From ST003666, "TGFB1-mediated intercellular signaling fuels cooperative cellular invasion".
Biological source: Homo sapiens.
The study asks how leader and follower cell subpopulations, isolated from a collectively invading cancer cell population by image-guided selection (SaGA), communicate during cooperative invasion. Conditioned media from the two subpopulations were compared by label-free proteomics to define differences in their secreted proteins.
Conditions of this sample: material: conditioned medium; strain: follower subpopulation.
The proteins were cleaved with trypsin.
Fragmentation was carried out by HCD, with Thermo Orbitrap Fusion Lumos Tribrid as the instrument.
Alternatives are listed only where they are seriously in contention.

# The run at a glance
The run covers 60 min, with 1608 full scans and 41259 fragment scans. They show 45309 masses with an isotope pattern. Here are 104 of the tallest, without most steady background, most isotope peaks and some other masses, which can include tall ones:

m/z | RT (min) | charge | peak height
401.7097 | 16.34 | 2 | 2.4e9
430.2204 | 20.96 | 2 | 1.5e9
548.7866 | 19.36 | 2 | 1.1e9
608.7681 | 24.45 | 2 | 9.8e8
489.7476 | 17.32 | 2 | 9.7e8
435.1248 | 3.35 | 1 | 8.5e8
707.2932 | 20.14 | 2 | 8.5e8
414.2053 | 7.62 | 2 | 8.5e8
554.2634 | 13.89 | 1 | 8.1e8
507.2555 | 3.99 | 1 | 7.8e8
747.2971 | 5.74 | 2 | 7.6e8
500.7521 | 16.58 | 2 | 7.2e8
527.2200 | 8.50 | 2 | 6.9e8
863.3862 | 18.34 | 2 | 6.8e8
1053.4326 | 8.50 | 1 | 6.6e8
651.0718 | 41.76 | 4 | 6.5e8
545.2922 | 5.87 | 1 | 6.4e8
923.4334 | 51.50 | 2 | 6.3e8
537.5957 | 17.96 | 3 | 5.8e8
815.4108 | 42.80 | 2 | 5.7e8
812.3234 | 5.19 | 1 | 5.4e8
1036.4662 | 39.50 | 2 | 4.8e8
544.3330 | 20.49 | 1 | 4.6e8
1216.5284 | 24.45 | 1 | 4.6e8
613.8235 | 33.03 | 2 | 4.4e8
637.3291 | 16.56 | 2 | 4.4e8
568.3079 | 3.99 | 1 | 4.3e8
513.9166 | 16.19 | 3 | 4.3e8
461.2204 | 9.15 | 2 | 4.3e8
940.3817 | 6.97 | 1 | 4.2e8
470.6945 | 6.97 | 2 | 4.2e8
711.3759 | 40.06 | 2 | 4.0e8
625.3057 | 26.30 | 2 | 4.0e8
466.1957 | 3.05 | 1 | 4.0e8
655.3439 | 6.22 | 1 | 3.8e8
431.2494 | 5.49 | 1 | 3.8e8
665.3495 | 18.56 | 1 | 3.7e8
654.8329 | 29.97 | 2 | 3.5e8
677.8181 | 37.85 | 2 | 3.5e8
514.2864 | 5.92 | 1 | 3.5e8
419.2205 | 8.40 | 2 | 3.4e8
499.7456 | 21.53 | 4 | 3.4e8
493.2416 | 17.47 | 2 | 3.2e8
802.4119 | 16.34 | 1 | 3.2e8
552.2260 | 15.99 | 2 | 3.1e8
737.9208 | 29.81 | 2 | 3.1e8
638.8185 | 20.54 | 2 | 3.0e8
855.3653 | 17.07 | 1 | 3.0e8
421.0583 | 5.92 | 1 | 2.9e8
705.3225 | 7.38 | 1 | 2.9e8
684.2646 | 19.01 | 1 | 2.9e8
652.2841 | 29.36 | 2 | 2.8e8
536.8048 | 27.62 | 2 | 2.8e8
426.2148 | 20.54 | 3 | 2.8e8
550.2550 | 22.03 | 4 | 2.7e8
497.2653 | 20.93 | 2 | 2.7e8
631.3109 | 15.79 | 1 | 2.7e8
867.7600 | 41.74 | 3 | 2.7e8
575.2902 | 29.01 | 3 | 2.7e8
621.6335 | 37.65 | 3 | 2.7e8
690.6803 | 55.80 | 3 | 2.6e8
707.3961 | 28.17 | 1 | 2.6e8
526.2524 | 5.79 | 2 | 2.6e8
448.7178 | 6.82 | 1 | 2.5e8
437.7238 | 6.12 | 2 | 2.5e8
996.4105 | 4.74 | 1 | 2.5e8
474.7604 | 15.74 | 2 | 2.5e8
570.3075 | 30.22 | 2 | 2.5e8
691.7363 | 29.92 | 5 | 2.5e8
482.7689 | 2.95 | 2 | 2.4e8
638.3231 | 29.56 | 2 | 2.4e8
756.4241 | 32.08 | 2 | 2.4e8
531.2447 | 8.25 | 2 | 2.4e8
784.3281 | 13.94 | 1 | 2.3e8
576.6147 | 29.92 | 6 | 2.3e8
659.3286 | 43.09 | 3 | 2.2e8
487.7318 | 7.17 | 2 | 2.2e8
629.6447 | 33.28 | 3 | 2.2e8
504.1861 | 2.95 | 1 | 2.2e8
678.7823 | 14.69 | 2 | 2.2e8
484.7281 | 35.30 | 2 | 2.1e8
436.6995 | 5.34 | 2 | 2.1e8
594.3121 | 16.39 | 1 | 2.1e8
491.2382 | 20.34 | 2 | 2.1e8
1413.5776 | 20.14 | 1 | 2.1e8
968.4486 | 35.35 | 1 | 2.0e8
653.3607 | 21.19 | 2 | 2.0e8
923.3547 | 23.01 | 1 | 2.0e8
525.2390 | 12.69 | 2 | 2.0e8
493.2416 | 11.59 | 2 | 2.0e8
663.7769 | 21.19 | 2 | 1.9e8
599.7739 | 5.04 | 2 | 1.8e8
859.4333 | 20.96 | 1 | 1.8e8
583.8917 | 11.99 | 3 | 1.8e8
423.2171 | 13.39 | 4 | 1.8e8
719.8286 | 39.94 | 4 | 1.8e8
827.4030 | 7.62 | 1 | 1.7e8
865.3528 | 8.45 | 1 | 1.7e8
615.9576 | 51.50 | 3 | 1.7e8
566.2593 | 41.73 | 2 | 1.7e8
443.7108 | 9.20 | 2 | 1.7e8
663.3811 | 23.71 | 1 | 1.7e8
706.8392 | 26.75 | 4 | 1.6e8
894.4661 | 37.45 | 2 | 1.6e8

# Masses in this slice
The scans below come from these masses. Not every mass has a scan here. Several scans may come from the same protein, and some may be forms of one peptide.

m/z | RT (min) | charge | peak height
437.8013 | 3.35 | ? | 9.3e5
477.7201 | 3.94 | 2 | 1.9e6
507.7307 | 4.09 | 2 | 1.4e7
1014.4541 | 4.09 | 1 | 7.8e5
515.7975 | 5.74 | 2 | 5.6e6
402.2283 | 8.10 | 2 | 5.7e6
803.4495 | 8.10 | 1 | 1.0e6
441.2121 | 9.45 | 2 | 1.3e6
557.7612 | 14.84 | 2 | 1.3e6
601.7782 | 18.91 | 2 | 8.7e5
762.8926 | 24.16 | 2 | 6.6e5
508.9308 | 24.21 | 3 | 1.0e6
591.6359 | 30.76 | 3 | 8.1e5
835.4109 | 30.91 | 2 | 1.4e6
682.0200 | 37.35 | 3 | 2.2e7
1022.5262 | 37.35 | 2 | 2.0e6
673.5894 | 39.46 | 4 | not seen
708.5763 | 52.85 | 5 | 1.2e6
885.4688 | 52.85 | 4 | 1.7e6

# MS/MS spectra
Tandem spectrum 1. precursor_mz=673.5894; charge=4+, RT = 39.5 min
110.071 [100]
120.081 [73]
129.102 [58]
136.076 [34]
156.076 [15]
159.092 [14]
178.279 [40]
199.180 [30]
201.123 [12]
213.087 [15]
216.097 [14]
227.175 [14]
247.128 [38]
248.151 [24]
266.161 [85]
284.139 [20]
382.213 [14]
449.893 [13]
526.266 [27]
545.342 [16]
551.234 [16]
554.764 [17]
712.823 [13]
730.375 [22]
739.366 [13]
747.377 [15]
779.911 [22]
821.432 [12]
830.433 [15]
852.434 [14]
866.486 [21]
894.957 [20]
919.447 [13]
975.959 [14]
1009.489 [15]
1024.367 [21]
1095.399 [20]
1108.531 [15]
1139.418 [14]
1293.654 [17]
Peptide call: HKPWLEPTYHGIVTENDNTVLLD
ID confidence: probable
From: Calsyntenin-1 (CLSTN1, O94985)
Assignments:
110.071 [100] <imm. H>
120.081 [73] <unknown>
129.102 [58] <unknown>
136.076 [34] <imm. Y>
156.076 [15] <unknown>
159.092 [14] <imm. W>
178.279 [40] <unknown>
199.180 [30] <internal LL-CO>
201.123 [12] <internal VT>
213.087 [15] <unknown>
216.097 [14] <internal NT>
227.175 [14] <internal LL>
247.128 [38] <y2>
248.151 [24] <b2-H2O>
266.161 [85] <b2>
284.139 [20] <internal PW>
382.213 [14] <unknown>
449.893 [13] <unknown>
526.266 [27] <internal PWLE>
545.342 [16] <unknown>
551.234 [16] <unknown>
554.764 [17] <unknown>
712.823 [13] <unknown>
730.375 [22] <b12(2+)>
739.366 [13] <unknown>
747.377 [15] <unknown>
779.911 [22] <b13(2+)>
821.432 [12] <b14-H2O(2+)>
830.433 [15] <b14(2+)>
852.434 [14] <unknown>
866.486 [21] <unknown>
894.957 [20] <b15(2+)>
919.447 [13] <unknown>
975.959 [14] <unknown>
1009.489 [15] <b17(2+)>
1024.367 [21] <unknown>
1095.399 [20] <unknown>
1108.531 [15] <b19-NH3(2+)>
1139.418 [14] <unknown>
1293.654 [17] <unknown>

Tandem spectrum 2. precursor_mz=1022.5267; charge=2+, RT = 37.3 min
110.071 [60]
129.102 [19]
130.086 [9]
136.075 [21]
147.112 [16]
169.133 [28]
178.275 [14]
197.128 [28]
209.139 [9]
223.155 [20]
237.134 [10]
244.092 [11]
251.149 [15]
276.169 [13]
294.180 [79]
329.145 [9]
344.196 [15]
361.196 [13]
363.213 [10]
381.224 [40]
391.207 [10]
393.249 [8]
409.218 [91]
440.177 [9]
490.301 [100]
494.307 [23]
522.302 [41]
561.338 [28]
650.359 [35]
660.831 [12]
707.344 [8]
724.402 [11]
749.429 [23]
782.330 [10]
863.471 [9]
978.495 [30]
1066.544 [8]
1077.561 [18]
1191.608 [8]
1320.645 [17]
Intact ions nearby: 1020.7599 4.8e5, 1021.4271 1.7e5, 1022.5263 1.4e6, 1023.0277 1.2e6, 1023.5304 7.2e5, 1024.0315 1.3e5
Peptide call: ATVHIQVNDVNEYAPVFK
ID confidence: confident
From: Calsyntenin-1 (CLSTN1, O94985)
Assignments:
110.071 [60] <imm. H>
129.102 [19] <y1-H2O>
130.086 [9] <y1-NH3>
136.075 [21] <imm. Y>
147.112 [16] <y1>
169.133 [28] <internal PV-CO>
178.275 [14] <unknown>
197.128 [28] <internal PV>
209.139 [9] <internal VH-CO>
223.155 [20] <internal HI-CO>
237.134 [10] <internal VH>
244.092 [11] <internal NE>
251.149 [15] <internal HI>
276.169 [13] <y2-H2O>
294.180 [79] <y2>
329.145 [9] <internal VND>
344.196 [15] <internal PVF>
361.196 [13] <unknown>
363.213 [10] <unknown>
381.224 [40] <a4>
391.207 [10] <b4-H2O>
393.249 [8] <y3>
409.218 [91] <b4>
440.177 [9] <unknown>
490.301 [100] <y4>
494.307 [23] <a5>
522.302 [41] <b5>
561.338 [28] <y5>
650.359 [35] <b6>
660.831 [12] <b12(2+)>
707.344 [8] <unknown>
724.402 [11] <y6>
749.429 [23] <b7>
782.330 [10] <unknown>
863.471 [9] <b8>
978.495 [30] <b9>
1066.544 [8] <y9>
1077.561 [18] <b10>
1191.608 [8] <b11>
1320.645 [17] <b12>

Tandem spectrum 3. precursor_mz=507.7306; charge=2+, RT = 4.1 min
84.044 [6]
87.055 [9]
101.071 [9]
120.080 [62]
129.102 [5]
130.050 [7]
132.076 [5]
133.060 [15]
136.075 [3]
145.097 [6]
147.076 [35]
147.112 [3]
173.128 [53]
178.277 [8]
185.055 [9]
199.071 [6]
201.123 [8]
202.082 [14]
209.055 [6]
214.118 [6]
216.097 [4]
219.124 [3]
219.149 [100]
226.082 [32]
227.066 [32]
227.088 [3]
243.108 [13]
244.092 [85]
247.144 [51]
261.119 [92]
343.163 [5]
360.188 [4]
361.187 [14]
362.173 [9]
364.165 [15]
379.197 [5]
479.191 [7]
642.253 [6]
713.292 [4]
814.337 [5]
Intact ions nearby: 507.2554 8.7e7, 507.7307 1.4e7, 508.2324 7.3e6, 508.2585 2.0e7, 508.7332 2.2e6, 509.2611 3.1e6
Peptide call: TVTAYDC[Carbamidomethyl]GK
ID confidence: probable
From: Calsyntenin-1 (CLSTN1, O94985) (or a close relative)
Assignments:
84.044 [6] <unknown>
87.055 [9] <unknown>
101.071 [9] <unknown>
120.080 [62] <unknown>
129.102 [5] <y1-H2O>
130.050 [7] <unknown>
132.076 [5] <unknown>
133.060 [15] <unknown>
136.075 [3] <imm. Y>
145.097 [6] <unknown>
147.076 [35] <unknown>
147.112 [3] <y1>
173.128 [53] <a2>
178.277 [8] <unknown>
185.055 [9] <unknown>
199.071 [6] <unknown>
201.123 [8] <b2>
202.082 [14] <unknown>
209.055 [6] <unknown>
214.118 [6] <unknown>
216.097 [4] <unknown>
219.124 [3] <unknown>
219.149 [100] <unknown>
226.082 [32] <unknown>
227.066 [32] <unknown>
227.088 [3] <unknown>
243.108 [13] <unknown>
244.092 [85] <unknown>
247.144 [51] <unknown>
261.119 [92] <unknown>
343.163 [5] <unknown>
360.188 [4] <unknown>
361.187 [14] <unknown>
362.173 [9] <unknown>
364.165 [15] <y3>
379.197 [5] <unknown>
479.191 [7] <y4>
642.253 [6] <y5>
713.292 [4] <y6>
814.337 [5] <y7>

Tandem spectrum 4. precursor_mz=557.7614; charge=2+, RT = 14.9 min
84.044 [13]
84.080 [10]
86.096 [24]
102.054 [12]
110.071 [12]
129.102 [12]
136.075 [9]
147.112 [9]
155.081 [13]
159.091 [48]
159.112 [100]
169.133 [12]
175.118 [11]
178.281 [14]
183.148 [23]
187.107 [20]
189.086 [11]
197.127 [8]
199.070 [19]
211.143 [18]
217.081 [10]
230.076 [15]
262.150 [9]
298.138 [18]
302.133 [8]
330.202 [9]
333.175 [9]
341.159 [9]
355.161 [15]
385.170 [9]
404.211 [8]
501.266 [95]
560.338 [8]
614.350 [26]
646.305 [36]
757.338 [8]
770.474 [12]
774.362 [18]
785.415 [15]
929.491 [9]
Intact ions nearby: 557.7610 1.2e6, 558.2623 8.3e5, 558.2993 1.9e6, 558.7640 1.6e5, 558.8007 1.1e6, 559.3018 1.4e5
Peptide call: PGWQGWNNR
ID confidence: confident
From: Calsyntenin-1 (CLSTN1, O94985)
Assignments:
84.044 [13] <imm. Q-NH3>
84.080 [10] <unknown>
86.096 [24] <unknown>
102.054 [12] <unknown>
110.071 [12] <unknown>
129.102 [12] <unknown>
136.075 [9] <unknown>
147.112 [9] <unknown>
155.081 [13] <b2>
159.091 [48] <imm. W>
159.112 [100] <unknown>
169.133 [12] <unknown>
175.118 [11] <y1>
178.281 [14] <unknown>
183.148 [23] <unknown>
187.107 [20] <unknown>
189.086 [11] <unknown>
197.127 [8] <unknown>
199.070 [19] <unknown>
211.143 [18] <unknown>
217.081 [10] <unknown>
230.076 [15] <unknown>
262.150 [9] <unknown>
298.138 [18] <unknown>
302.133 [8] <unknown>
330.202 [9] <unknown>
333.175 [9] <unknown>
341.159 [9] <b3>
355.161 [15] <unknown>
385.170 [9] <unknown>
404.211 [8] <unknown>
501.266 [95] <unknown>
560.338 [8] <unknown>
614.350 [26] <unknown>
646.305 [36] <y5>
757.338 [8] <y6-NH3>
770.474 [12] <unknown>
774.362 [18] <y6>
785.415 [15] <unknown>
929.491 [9] <unknown>

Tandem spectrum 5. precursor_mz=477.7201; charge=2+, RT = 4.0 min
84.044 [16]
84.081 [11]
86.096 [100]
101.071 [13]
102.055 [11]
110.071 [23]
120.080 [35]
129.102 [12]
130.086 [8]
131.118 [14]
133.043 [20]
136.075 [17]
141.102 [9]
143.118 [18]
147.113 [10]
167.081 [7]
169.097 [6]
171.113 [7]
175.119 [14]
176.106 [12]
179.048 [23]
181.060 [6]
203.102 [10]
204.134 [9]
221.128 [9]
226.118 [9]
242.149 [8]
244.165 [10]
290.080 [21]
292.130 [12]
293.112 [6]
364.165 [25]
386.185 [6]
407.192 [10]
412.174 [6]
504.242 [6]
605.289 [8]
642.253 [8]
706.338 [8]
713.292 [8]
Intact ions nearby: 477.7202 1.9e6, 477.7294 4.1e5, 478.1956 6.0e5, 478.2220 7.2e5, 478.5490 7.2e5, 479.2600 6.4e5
Peptide call: IQAYDC[Carbamidomethyl]GK
ID confidence: confident
From: Calsyntenin-1 (CLSTN1, O94985)
Assignments:
84.044 [16] <imm. Q-NH3>
84.081 [11] <imm. K-NH3>
86.096 [100] <imm. L/I>
101.071 [13] <imm. Q>
102.055 [11] <unknown>
110.071 [23] <unknown>
120.080 [35] <unknown>
129.102 [12] <y1-H2O>
130.086 [8] <y1-NH3>
131.118 [14] <unknown>
133.043 [20] <imm. C(cam)>
136.075 [17] <imm. Y>
141.102 [9] <unknown>
143.118 [18] <unknown>
147.113 [10] <y1>
167.081 [7] <unknown>
169.097 [6] <unknown>
171.113 [7] <unknown>
175.119 [14] <unknown>
176.106 [12] <unknown>
179.048 [23] <unknown>
181.060 [6] <unknown>
203.102 [10] <unknown>
204.134 [9] <y2>
221.128 [9] <unknown>
226.118 [9] <unknown>
242.149 [8] <b2>
244.165 [10] <unknown>
290.080 [21] <unknown>
292.130 [12] <unknown>
293.112 [6] <unknown>
364.165 [25] <y3>
386.185 [6] <unknown>
407.192 [10] <unknown>
412.174 [6] <y7-H2O(2+)>
504.242 [6] <unknown>
605.289 [8] <unknown>
642.253 [8] <y5>
706.338 [8] <unknown>
713.292 [8] <y6>

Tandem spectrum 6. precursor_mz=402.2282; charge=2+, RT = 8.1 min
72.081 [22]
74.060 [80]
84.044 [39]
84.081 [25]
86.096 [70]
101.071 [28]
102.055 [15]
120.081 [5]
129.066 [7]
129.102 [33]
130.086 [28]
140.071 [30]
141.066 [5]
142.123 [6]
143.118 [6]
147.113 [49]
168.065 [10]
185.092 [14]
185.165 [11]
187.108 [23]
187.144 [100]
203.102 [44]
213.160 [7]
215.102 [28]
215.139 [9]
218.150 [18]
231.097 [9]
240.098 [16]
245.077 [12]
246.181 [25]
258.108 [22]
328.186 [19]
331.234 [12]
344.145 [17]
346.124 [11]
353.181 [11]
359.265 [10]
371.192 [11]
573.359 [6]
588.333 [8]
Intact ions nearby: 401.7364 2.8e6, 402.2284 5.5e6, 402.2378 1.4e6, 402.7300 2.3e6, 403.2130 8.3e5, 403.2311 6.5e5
Peptide call: TEDVLVK
ID confidence: probable
Other candidates: ETDVVLK (unlikely)
From: Calsyntenin-1 (CLSTN1, O94985) (or a close relative)
Assignments for the leading candidate:
72.081 [22] <imm. V>
74.060 [80] <a1>
84.044 [39] <imm. E-H2O>
84.081 [25] <imm. K-NH3>
86.096 [70] <imm. L/I>
101.071 [28] <unknown>
102.055 [15] <imm. E>
120.081 [5] <unknown>
129.066 [7] <unknown>
129.102 [33] <y1-H2O>
130.086 [28] <y1-NH3>
140.071 [30] <unknown>
141.066 [5] <unknown>
142.123 [6] <unknown>
143.118 [6] <unknown>
147.113 [49] <y1>
168.065 [10] <unknown>
185.092 [14] <unknown>
185.165 [11] <unknown>
187.108 [23] <unknown>
187.144 [100] <unknown>
203.102 [44] <a2>
213.160 [7] <unknown>
215.102 [28] <unknown>
215.139 [9] <unknown>
218.150 [18] <unknown>
231.097 [9] <b2>
240.098 [16] <unknown>
245.077 [12] <unknown>
246.181 [25] <y2>
258.108 [22] <unknown>
328.186 [19] <internal DVL>
331.234 [12] <unknown>
344.145 [17] <internal EDV>
346.124 [11] <b3>
353.181 [11] <unknown>
359.265 [10] <y3>
371.192 [11] <unknown>
573.359 [6] <y5>
588.333 [8] <unknown>

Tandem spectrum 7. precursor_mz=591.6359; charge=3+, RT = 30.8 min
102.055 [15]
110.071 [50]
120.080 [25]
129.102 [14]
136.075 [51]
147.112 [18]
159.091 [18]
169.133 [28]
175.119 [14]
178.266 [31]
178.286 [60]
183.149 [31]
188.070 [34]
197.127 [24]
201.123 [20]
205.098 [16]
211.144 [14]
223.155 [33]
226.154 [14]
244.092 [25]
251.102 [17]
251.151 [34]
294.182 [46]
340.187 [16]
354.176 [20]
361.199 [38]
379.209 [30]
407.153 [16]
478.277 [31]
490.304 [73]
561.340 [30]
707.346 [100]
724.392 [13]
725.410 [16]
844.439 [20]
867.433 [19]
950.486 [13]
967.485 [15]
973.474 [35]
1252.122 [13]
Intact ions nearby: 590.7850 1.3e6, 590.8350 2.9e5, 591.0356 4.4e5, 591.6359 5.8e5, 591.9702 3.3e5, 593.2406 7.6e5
Against scan 2, the neutral mass is about 271.15 Da lighter. Recurring here: scan 2's y1, y2, y4 and y5. Moved by the same mass: scan 2's b5 to 251.151 (b2 here), b6 to 379.209 (b3 here), b7 to 478.277 (b4 here), b9 to 707.346 (b6 here).
Peptide call: HIQVNDVNEYAPVFK
ID confidence: confident
From: Calsyntenin-1 (CLSTN1, O94985)
Assignments:
102.055 [15] <imm. E>
110.071 [50] <imm. H>
120.080 [25] <imm. F>
129.102 [14] <y1-H2O>
136.075 [51] <imm. Y>
147.112 [18] <y1>
159.091 [18] <unknown>
169.133 [28] <unknown>
175.119 [14] <unknown>
178.266 [31] <unknown>
178.286 [60] <unknown>
183.149 [31] <unknown>
188.070 [34] <unknown>
197.127 [24] <y3(2+)>
201.123 [20] <unknown>
205.098 [16] <unknown>
211.144 [14] <unknown>
223.155 [33] <a2>
226.154 [14] <unknown>
244.092 [25] <internal NE>
251.102 [17] <unknown>
251.151 [34] <b2>
294.182 [46] <y2>
340.187 [16] <unknown>
354.176 [20] <b6(2+)>
361.199 [38] <b3-H2O>
379.209 [30] <b3>
407.153 [16] <internal NEY>
478.277 [31] <b4>
490.304 [73] <y4>
561.340 [30] <y5>
707.346 [100] <b6>
724.392 [13] <unknown>
725.410 [16] <unknown>
844.439 [20] <unknown>
867.433 [19] <unknown>
950.486 [13] <unknown>
967.485 [15] <y8>
973.474 [35] <unknown>
1252.122 [13] <unknown>

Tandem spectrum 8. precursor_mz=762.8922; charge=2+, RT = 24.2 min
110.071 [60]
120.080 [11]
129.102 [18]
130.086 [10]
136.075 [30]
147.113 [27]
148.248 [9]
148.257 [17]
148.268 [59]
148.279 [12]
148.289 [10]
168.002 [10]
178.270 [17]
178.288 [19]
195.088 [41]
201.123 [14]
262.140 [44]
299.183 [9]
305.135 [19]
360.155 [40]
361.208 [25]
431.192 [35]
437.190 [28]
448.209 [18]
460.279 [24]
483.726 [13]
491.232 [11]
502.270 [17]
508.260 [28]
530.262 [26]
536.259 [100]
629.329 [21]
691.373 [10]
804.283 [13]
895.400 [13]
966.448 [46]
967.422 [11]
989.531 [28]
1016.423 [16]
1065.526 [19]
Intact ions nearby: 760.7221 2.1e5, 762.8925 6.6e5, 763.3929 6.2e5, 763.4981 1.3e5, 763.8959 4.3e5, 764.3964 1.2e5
Peptide call: HGQNVPFDAVVVDK
ID confidence: confident
From: Calsyntenin-1 (CLSTN1, O94985)
Assignments:
110.071 [60] <imm. H>
120.080 [11] <imm. F>
129.102 [18] <y1-H2O>
130.086 [10] <y1-NH3>
136.075 [30] <unknown>
147.113 [27] <y1>
148.248 [9] <unknown>
148.257 [17] <unknown>
148.268 [59] <unknown>
148.279 [12] <unknown>
148.289 [10] <unknown>
168.002 [10] <unknown>
178.270 [17] <unknown>
178.288 [19] <unknown>
195.088 [41] <b2>
201.123 [14] <unknown>
262.140 [44] <y2>
299.183 [9] <unknown>
305.135 [19] <b3-H2O>
360.155 [40] <internal PFD>
361.208 [25] <y3>
431.192 [35] <internal PFDA>
437.190 [28] <b4>
448.209 [18] <b8(2+)>
460.279 [24] <y4>
483.726 [13] <b9(2+)>
491.232 [11] <unknown>
502.270 [17] <unknown>
508.260 [28] <a5>
530.262 [26] <internal PFDAV>
536.259 [100] <b5>
629.329 [21] <internal PFDAVV>
691.373 [10] <unknown>
804.283 [13] <unknown>
895.400 [13] <b8>
966.448 [46] <b9>
967.422 [11] <unknown>
989.531 [28] <y9>
1016.423 [16] <unknown>
1065.526 [19] <b10>

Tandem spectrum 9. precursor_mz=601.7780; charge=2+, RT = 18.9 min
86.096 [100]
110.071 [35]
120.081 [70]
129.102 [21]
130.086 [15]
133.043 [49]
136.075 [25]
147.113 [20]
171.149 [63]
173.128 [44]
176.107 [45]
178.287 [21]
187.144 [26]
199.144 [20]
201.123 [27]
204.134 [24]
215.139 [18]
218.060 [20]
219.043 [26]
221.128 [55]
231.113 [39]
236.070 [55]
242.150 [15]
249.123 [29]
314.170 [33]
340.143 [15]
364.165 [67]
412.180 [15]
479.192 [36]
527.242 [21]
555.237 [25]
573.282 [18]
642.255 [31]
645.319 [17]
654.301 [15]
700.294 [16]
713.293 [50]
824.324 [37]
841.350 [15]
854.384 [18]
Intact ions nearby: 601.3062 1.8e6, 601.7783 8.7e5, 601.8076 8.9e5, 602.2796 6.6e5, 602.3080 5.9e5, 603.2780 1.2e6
Compared with scan 5, this peptide measures about 248.12 Da heavier. Recurring here: scan 5's y1, y2, y3, y5 and y6.
Peptide call: FTIQAYDC[Carbamidomethyl]GK
ID confidence: confident
From: Calsyntenin-1 (CLSTN1, O94985)
Assignments:
86.096 [100] <imm. L/I>
110.071 [35] <unknown>
120.081 [70] <imm. F>
129.102 [21] <y1-H2O>
130.086 [15] <y1-NH3>
133.043 [49] <imm. C(cam)>
136.075 [25] <imm. Y>
147.113 [20] <y1>
171.149 [63] <unknown>
173.128 [44] <unknown>
176.107 [45] <unknown>
178.287 [21] <unknown>
187.144 [26] <internal TI-CO>
199.144 [20] <unknown>
201.123 [27] <unknown>
204.134 [24] <y2>
215.139 [18] <internal TI>
218.060 [20] <internal C[Carbamidomethyl]G>
219.043 [26] <unknown>
221.128 [55] <a2>
231.113 [39] <b2-H2O>
236.070 [55] <unknown>
242.150 [15] <internal IQ>
249.123 [29] <b2>
314.170 [33] <unknown>
340.143 [15] <unknown>
364.165 [67] <y3>
412.180 [15] <unknown>
479.192 [36] <y4>
527.242 [21] <unknown>
555.237 [25] <unknown>
573.282 [18] <unknown>
642.255 [31] <y5>
645.319 [17] <unknown>
654.301 [15] <unknown>
700.294 [16] <unknown>
713.293 [50] <y6>
824.324 [37] <y7-NH3>
841.350 [15] <y7>
854.384 [18] <unknown>

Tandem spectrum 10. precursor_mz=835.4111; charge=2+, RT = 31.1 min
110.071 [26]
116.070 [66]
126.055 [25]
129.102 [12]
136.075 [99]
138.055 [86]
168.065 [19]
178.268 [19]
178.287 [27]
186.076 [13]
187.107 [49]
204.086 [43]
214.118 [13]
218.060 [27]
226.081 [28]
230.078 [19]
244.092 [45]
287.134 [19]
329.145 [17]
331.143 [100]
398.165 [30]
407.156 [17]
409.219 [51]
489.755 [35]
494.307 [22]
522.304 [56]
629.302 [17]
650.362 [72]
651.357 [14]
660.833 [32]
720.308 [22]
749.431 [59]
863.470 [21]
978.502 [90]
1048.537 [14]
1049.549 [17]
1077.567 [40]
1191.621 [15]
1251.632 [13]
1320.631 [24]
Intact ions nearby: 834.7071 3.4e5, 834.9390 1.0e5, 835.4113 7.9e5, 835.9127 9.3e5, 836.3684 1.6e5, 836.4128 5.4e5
Relative to scan 2, the neutral mass is about 374.23 Da lighter. Shared peaks include scan 2's b5, b6, b7, b8, b9, b10, b11 and b12(2+). Moved by the same mass: scan 2's y4 to 116.070 (y1 here), y5 to 187.107 (y2 here).
Peptide call: ATVHIQVNDVNEYAP
ID confidence: confident
From: Calsyntenin-1 (CLSTN1, O94985)
Assignments:
110.071 [26] <imm. H>
116.070 [66] <y1>
126.055 [25] <unknown>
129.102 [12] <unknown>
136.075 [99] <imm. Y>
138.055 [86] <unknown>
168.065 [19] <unknown>
178.268 [19] <unknown>
178.287 [27] <unknown>
186.076 [13] <unknown>
187.107 [49] <y2>
204.086 [43] <unknown>
214.118 [13] <internal VN>
218.060 [27] <unknown>
226.081 [28] <internal NE-H2O>
230.078 [19] <internal ND>
244.092 [45] <internal NE>
287.134 [19] <unknown>
329.145 [17] <internal VND>
331.143 [100] <unknown>
398.165 [30] <unknown>
407.156 [17] <internal NEY>
409.219 [51] <b4>
489.755 [35] <b9(2+)>
494.307 [22] <a5>
522.304 [56] <b5>
629.302 [17] <unknown>
650.362 [72] <b6>
651.357 [14] <unknown>
660.833 [32] <b12(2+)>
720.308 [22] <unknown>
749.431 [59] <b7>
863.470 [21] <b8>
978.502 [90] <b9>
1048.537 [14] <unknown>
1049.549 [17] <unknown>
1077.567 [40] <b10>
1191.621 [15] <b11>
1251.632 [13] <unknown>
1320.631 [24] <unknown>

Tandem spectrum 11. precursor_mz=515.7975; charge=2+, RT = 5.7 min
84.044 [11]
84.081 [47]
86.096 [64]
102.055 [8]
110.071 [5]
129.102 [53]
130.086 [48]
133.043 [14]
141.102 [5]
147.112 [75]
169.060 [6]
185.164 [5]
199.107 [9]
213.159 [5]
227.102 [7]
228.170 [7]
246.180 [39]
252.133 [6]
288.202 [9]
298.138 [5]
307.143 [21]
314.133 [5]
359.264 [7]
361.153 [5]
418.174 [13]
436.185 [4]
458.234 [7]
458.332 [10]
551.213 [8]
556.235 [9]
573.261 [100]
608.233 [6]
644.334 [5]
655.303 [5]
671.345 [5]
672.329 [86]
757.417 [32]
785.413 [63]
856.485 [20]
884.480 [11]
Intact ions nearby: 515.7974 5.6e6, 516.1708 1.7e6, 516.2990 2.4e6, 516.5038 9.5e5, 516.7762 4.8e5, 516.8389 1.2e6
Relative to scan 6, the neutral mass is about 227.14 Da heavier. Recurring here: that scan's y1, y2 and y3. Shifted by that mass: that scan's b2 to 458.234 (b4 here), b3 to 573.261 (b5 here).
Peptide call: RATEDVLVK
ID confidence: confident
From: Calsyntenin-1 (CLSTN1, O94985)
Assignments:
84.044 [11] <imm. E-H2O>
84.081 [47] <imm. K-NH3>
86.096 [64] <imm. L/I>
102.055 [8] <imm. E>
110.071 [5] <unknown>
129.102 [53] <y1-H2O>
130.086 [48] <y1-NH3>
133.043 [14] <unknown>
141.102 [5] <unknown>
147.112 [75] <y1>
169.060 [6] <unknown>
185.164 [5] <internal VL-CO>
199.107 [9] <unknown>
213.159 [5] <internal VL>
227.102 [7] <unknown>
228.170 [7] <y2-H2O>
246.180 [39] <y2>
252.133 [6] <unknown>
288.202 [9] <unknown>
298.138 [5] <unknown>
307.143 [21] <unknown>
314.133 [5] <unknown>
359.264 [7] <y3>
361.153 [5] <unknown>
418.174 [13] <unknown>
436.185 [4] <unknown>
458.234 [7] <b4>
458.332 [10] <y4>
551.213 [8] <unknown>
556.235 [9] <b5-NH3>
573.261 [100] <b5>
608.233 [6] <unknown>
644.334 [5] <a6>
655.303 [5] <b6-NH3>
671.345 [5] <unknown>
672.329 [86] <b6>
757.417 [32] <a7>
785.413 [63] <b7>
856.485 [20] <a8>
884.480 [11] <b8>

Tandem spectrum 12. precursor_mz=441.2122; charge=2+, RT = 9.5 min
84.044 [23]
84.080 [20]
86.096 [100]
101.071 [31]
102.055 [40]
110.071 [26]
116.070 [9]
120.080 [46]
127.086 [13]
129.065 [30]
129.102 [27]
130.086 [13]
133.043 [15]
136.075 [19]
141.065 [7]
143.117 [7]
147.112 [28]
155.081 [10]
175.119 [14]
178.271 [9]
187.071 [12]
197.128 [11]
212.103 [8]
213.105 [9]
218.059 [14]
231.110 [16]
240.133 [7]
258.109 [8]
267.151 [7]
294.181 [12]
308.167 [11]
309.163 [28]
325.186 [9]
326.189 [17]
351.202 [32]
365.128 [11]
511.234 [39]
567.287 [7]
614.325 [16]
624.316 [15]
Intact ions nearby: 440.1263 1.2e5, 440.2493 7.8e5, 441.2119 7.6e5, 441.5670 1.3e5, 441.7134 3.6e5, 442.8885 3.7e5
Peptide call: AGEIC[Carbamidomethyl]GFK
ID confidence: confident
From: a variant or close relative of Calsyntenin-1 (CLSTN1, O94985)
Assignments:
84.044 [23] <imm. E-H2O>
84.080 [20] <imm. K-NH3>
86.096 [100] <imm. L/I>
101.071 [31] <a2>
102.055 [40] <imm. E>
110.071 [26] <unknown>
116.070 [9] <unknown>
120.080 [46] <imm. F>
127.086 [13] <unknown>
129.065 [30] <b2>
129.102 [27] <y1-H2O>
130.086 [13] <y1-NH3>
133.043 [15] <imm. C(cam)>
136.075 [19] <unknown>
141.065 [7] <unknown>
143.117 [7] <unknown>
147.112 [28] <y1>
155.081 [10] <unknown>
175.119 [14] <unknown>
178.271 [9] <unknown>
187.071 [12] <internal GE>
197.128 [11] <unknown>
212.103 [8] <unknown>
213.105 [9] <unknown>
218.059 [14] <internal C[Carbamidomethyl]G>
231.110 [16] <unknown>
240.133 [7] <unknown>
258.109 [8] <b3>
267.151 [7] <unknown>
294.181 [12] <y2>
308.167 [11] <unknown>
309.163 [28] <unknown>
325.186 [9] <unknown>
326.189 [17] <unknown>
351.202 [32] <y3>
365.128 [11] <internal C[Carbamidomethyl]GF>
511.234 [39] <y4>
567.287 [7] <unknown>
614.325 [16] <unknown>
624.316 [15] <y5>

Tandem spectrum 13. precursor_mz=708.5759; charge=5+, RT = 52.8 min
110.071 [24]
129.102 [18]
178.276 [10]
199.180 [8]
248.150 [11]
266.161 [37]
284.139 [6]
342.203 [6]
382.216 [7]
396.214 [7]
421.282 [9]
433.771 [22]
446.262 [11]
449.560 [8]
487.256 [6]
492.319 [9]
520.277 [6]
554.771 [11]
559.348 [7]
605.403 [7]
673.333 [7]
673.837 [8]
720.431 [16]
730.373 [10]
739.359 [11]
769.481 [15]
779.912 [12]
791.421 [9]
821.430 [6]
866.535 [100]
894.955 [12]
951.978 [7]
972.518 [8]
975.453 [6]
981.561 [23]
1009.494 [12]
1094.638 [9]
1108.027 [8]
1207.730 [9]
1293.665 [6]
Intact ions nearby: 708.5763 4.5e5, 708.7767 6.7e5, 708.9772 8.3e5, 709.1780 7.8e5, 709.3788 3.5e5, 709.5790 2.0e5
Compared with scan 1, the neutral mass is about 847.51 Da heavier. The peaks in common include scan 1's b2, b12(2+), b13(2+), b15(2+) and b17(2+). Moved by the same mass: that scan's y2 to 1094.638 (y10 here).
Peptide call: HKPWLEPTYHGIVTENDNTVLLDPPLIALDK
ID confidence: confident
From: Calsyntenin-1 (CLSTN1, O94985)
Assignments:
110.071 [24] <imm. H>
129.102 [18] <y1-H2O>
178.276 [10] <unknown>
199.180 [8] <unknown>
248.150 [11] <b2-H2O>
266.161 [37] <b2>
284.139 [6] <internal PW>
342.203 [6] <internal LLD>
382.216 [7] <unknown>
396.214 [7] <b6(2+)>
421.282 [9] <internal PPLI>
433.771 [22] <y8(2+)>
446.262 [11] <y4>
449.560 [8] <b11(3+)>
487.256 [6] <b12(3+)>
492.319 [9] <internal PPLIA>
520.277 [6] <b13(3+)>
554.771 [11] <unknown>
559.348 [7] <y5>
605.403 [7] <internal PPLIAL>
673.333 [7] <b17(3+)>
673.837 [8] <b11(2+)>
720.431 [16] <unknown>
730.373 [10] <b12(2+)>
739.359 [11] <unknown>
769.481 [15] <y7>
779.912 [12] <b13(2+)>
791.421 [9] <b6>
821.430 [6] <b14-H2O(2+)>
866.535 [100] <y8>
894.955 [12] <b15(2+)>
951.978 [7] <b16(2+)>
972.518 [8] <unknown>
975.453 [6] <unknown>
981.561 [23] <y9>
1009.494 [12] <b17(2+)>
1094.638 [9] <y10>
1108.027 [8] <b19-H2O(2+)>
1207.730 [9] <y11>
1293.665 [6] <unknown>

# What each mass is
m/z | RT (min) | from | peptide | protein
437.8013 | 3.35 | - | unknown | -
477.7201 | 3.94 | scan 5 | IQAYDC[Carbamidomethyl]GK | CLSTN1
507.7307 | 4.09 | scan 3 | TVTAYDC[Carbamidomethyl]GK | CLSTN1 (or a close relative)
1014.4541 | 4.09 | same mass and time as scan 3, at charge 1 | TVTAYDC[Carbamidomethyl]GK | CLSTN1 (or a close relative)
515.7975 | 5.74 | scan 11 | RATEDVLVK | CLSTN1
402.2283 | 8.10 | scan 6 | TEDVLVK | CLSTN1 (or a close relative)
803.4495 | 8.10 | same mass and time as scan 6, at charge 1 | TEDVLVK | CLSTN1 (or a close relative)
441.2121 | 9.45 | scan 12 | AGEIC[Carbamidomethyl]GFK | a variant or close relative of CLSTN1
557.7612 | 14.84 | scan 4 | PGWQGWNNR | CLSTN1
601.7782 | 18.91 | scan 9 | FTIQAYDC[Carbamidomethyl]GK | CLSTN1
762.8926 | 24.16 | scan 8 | HGQNVPFDAVVVDK | CLSTN1
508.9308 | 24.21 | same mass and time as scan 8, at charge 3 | HGQNVPFDAVVVDK | CLSTN1
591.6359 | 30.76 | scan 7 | HIQVNDVNEYAPVFK | CLSTN1
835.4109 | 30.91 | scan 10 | ATVHIQVNDVNEYAP | CLSTN1
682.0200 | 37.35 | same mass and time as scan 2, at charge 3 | ATVHIQVNDVNEYAPVFK | CLSTN1
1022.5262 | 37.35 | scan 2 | ATVHIQVNDVNEYAPVFK | CLSTN1
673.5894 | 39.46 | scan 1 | HKPWLEPTYHGIVTENDNTVLLD | CLSTN1
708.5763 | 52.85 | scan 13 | HKPWLEPTYHGIVTENDNTVLLDPPLIALDK | CLSTN1
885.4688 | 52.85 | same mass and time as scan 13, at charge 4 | HKPWLEPTYHGIVTENDNTVLLDPPLIALDK | CLSTN1

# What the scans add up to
- Scans 1, 2, 3, 4, 5, 6, 7, 8, 9, 10, 11, 12 and 13: 13 peptides of Calsyntenin-1 (CLSTN1, O94985) or of its close relatives.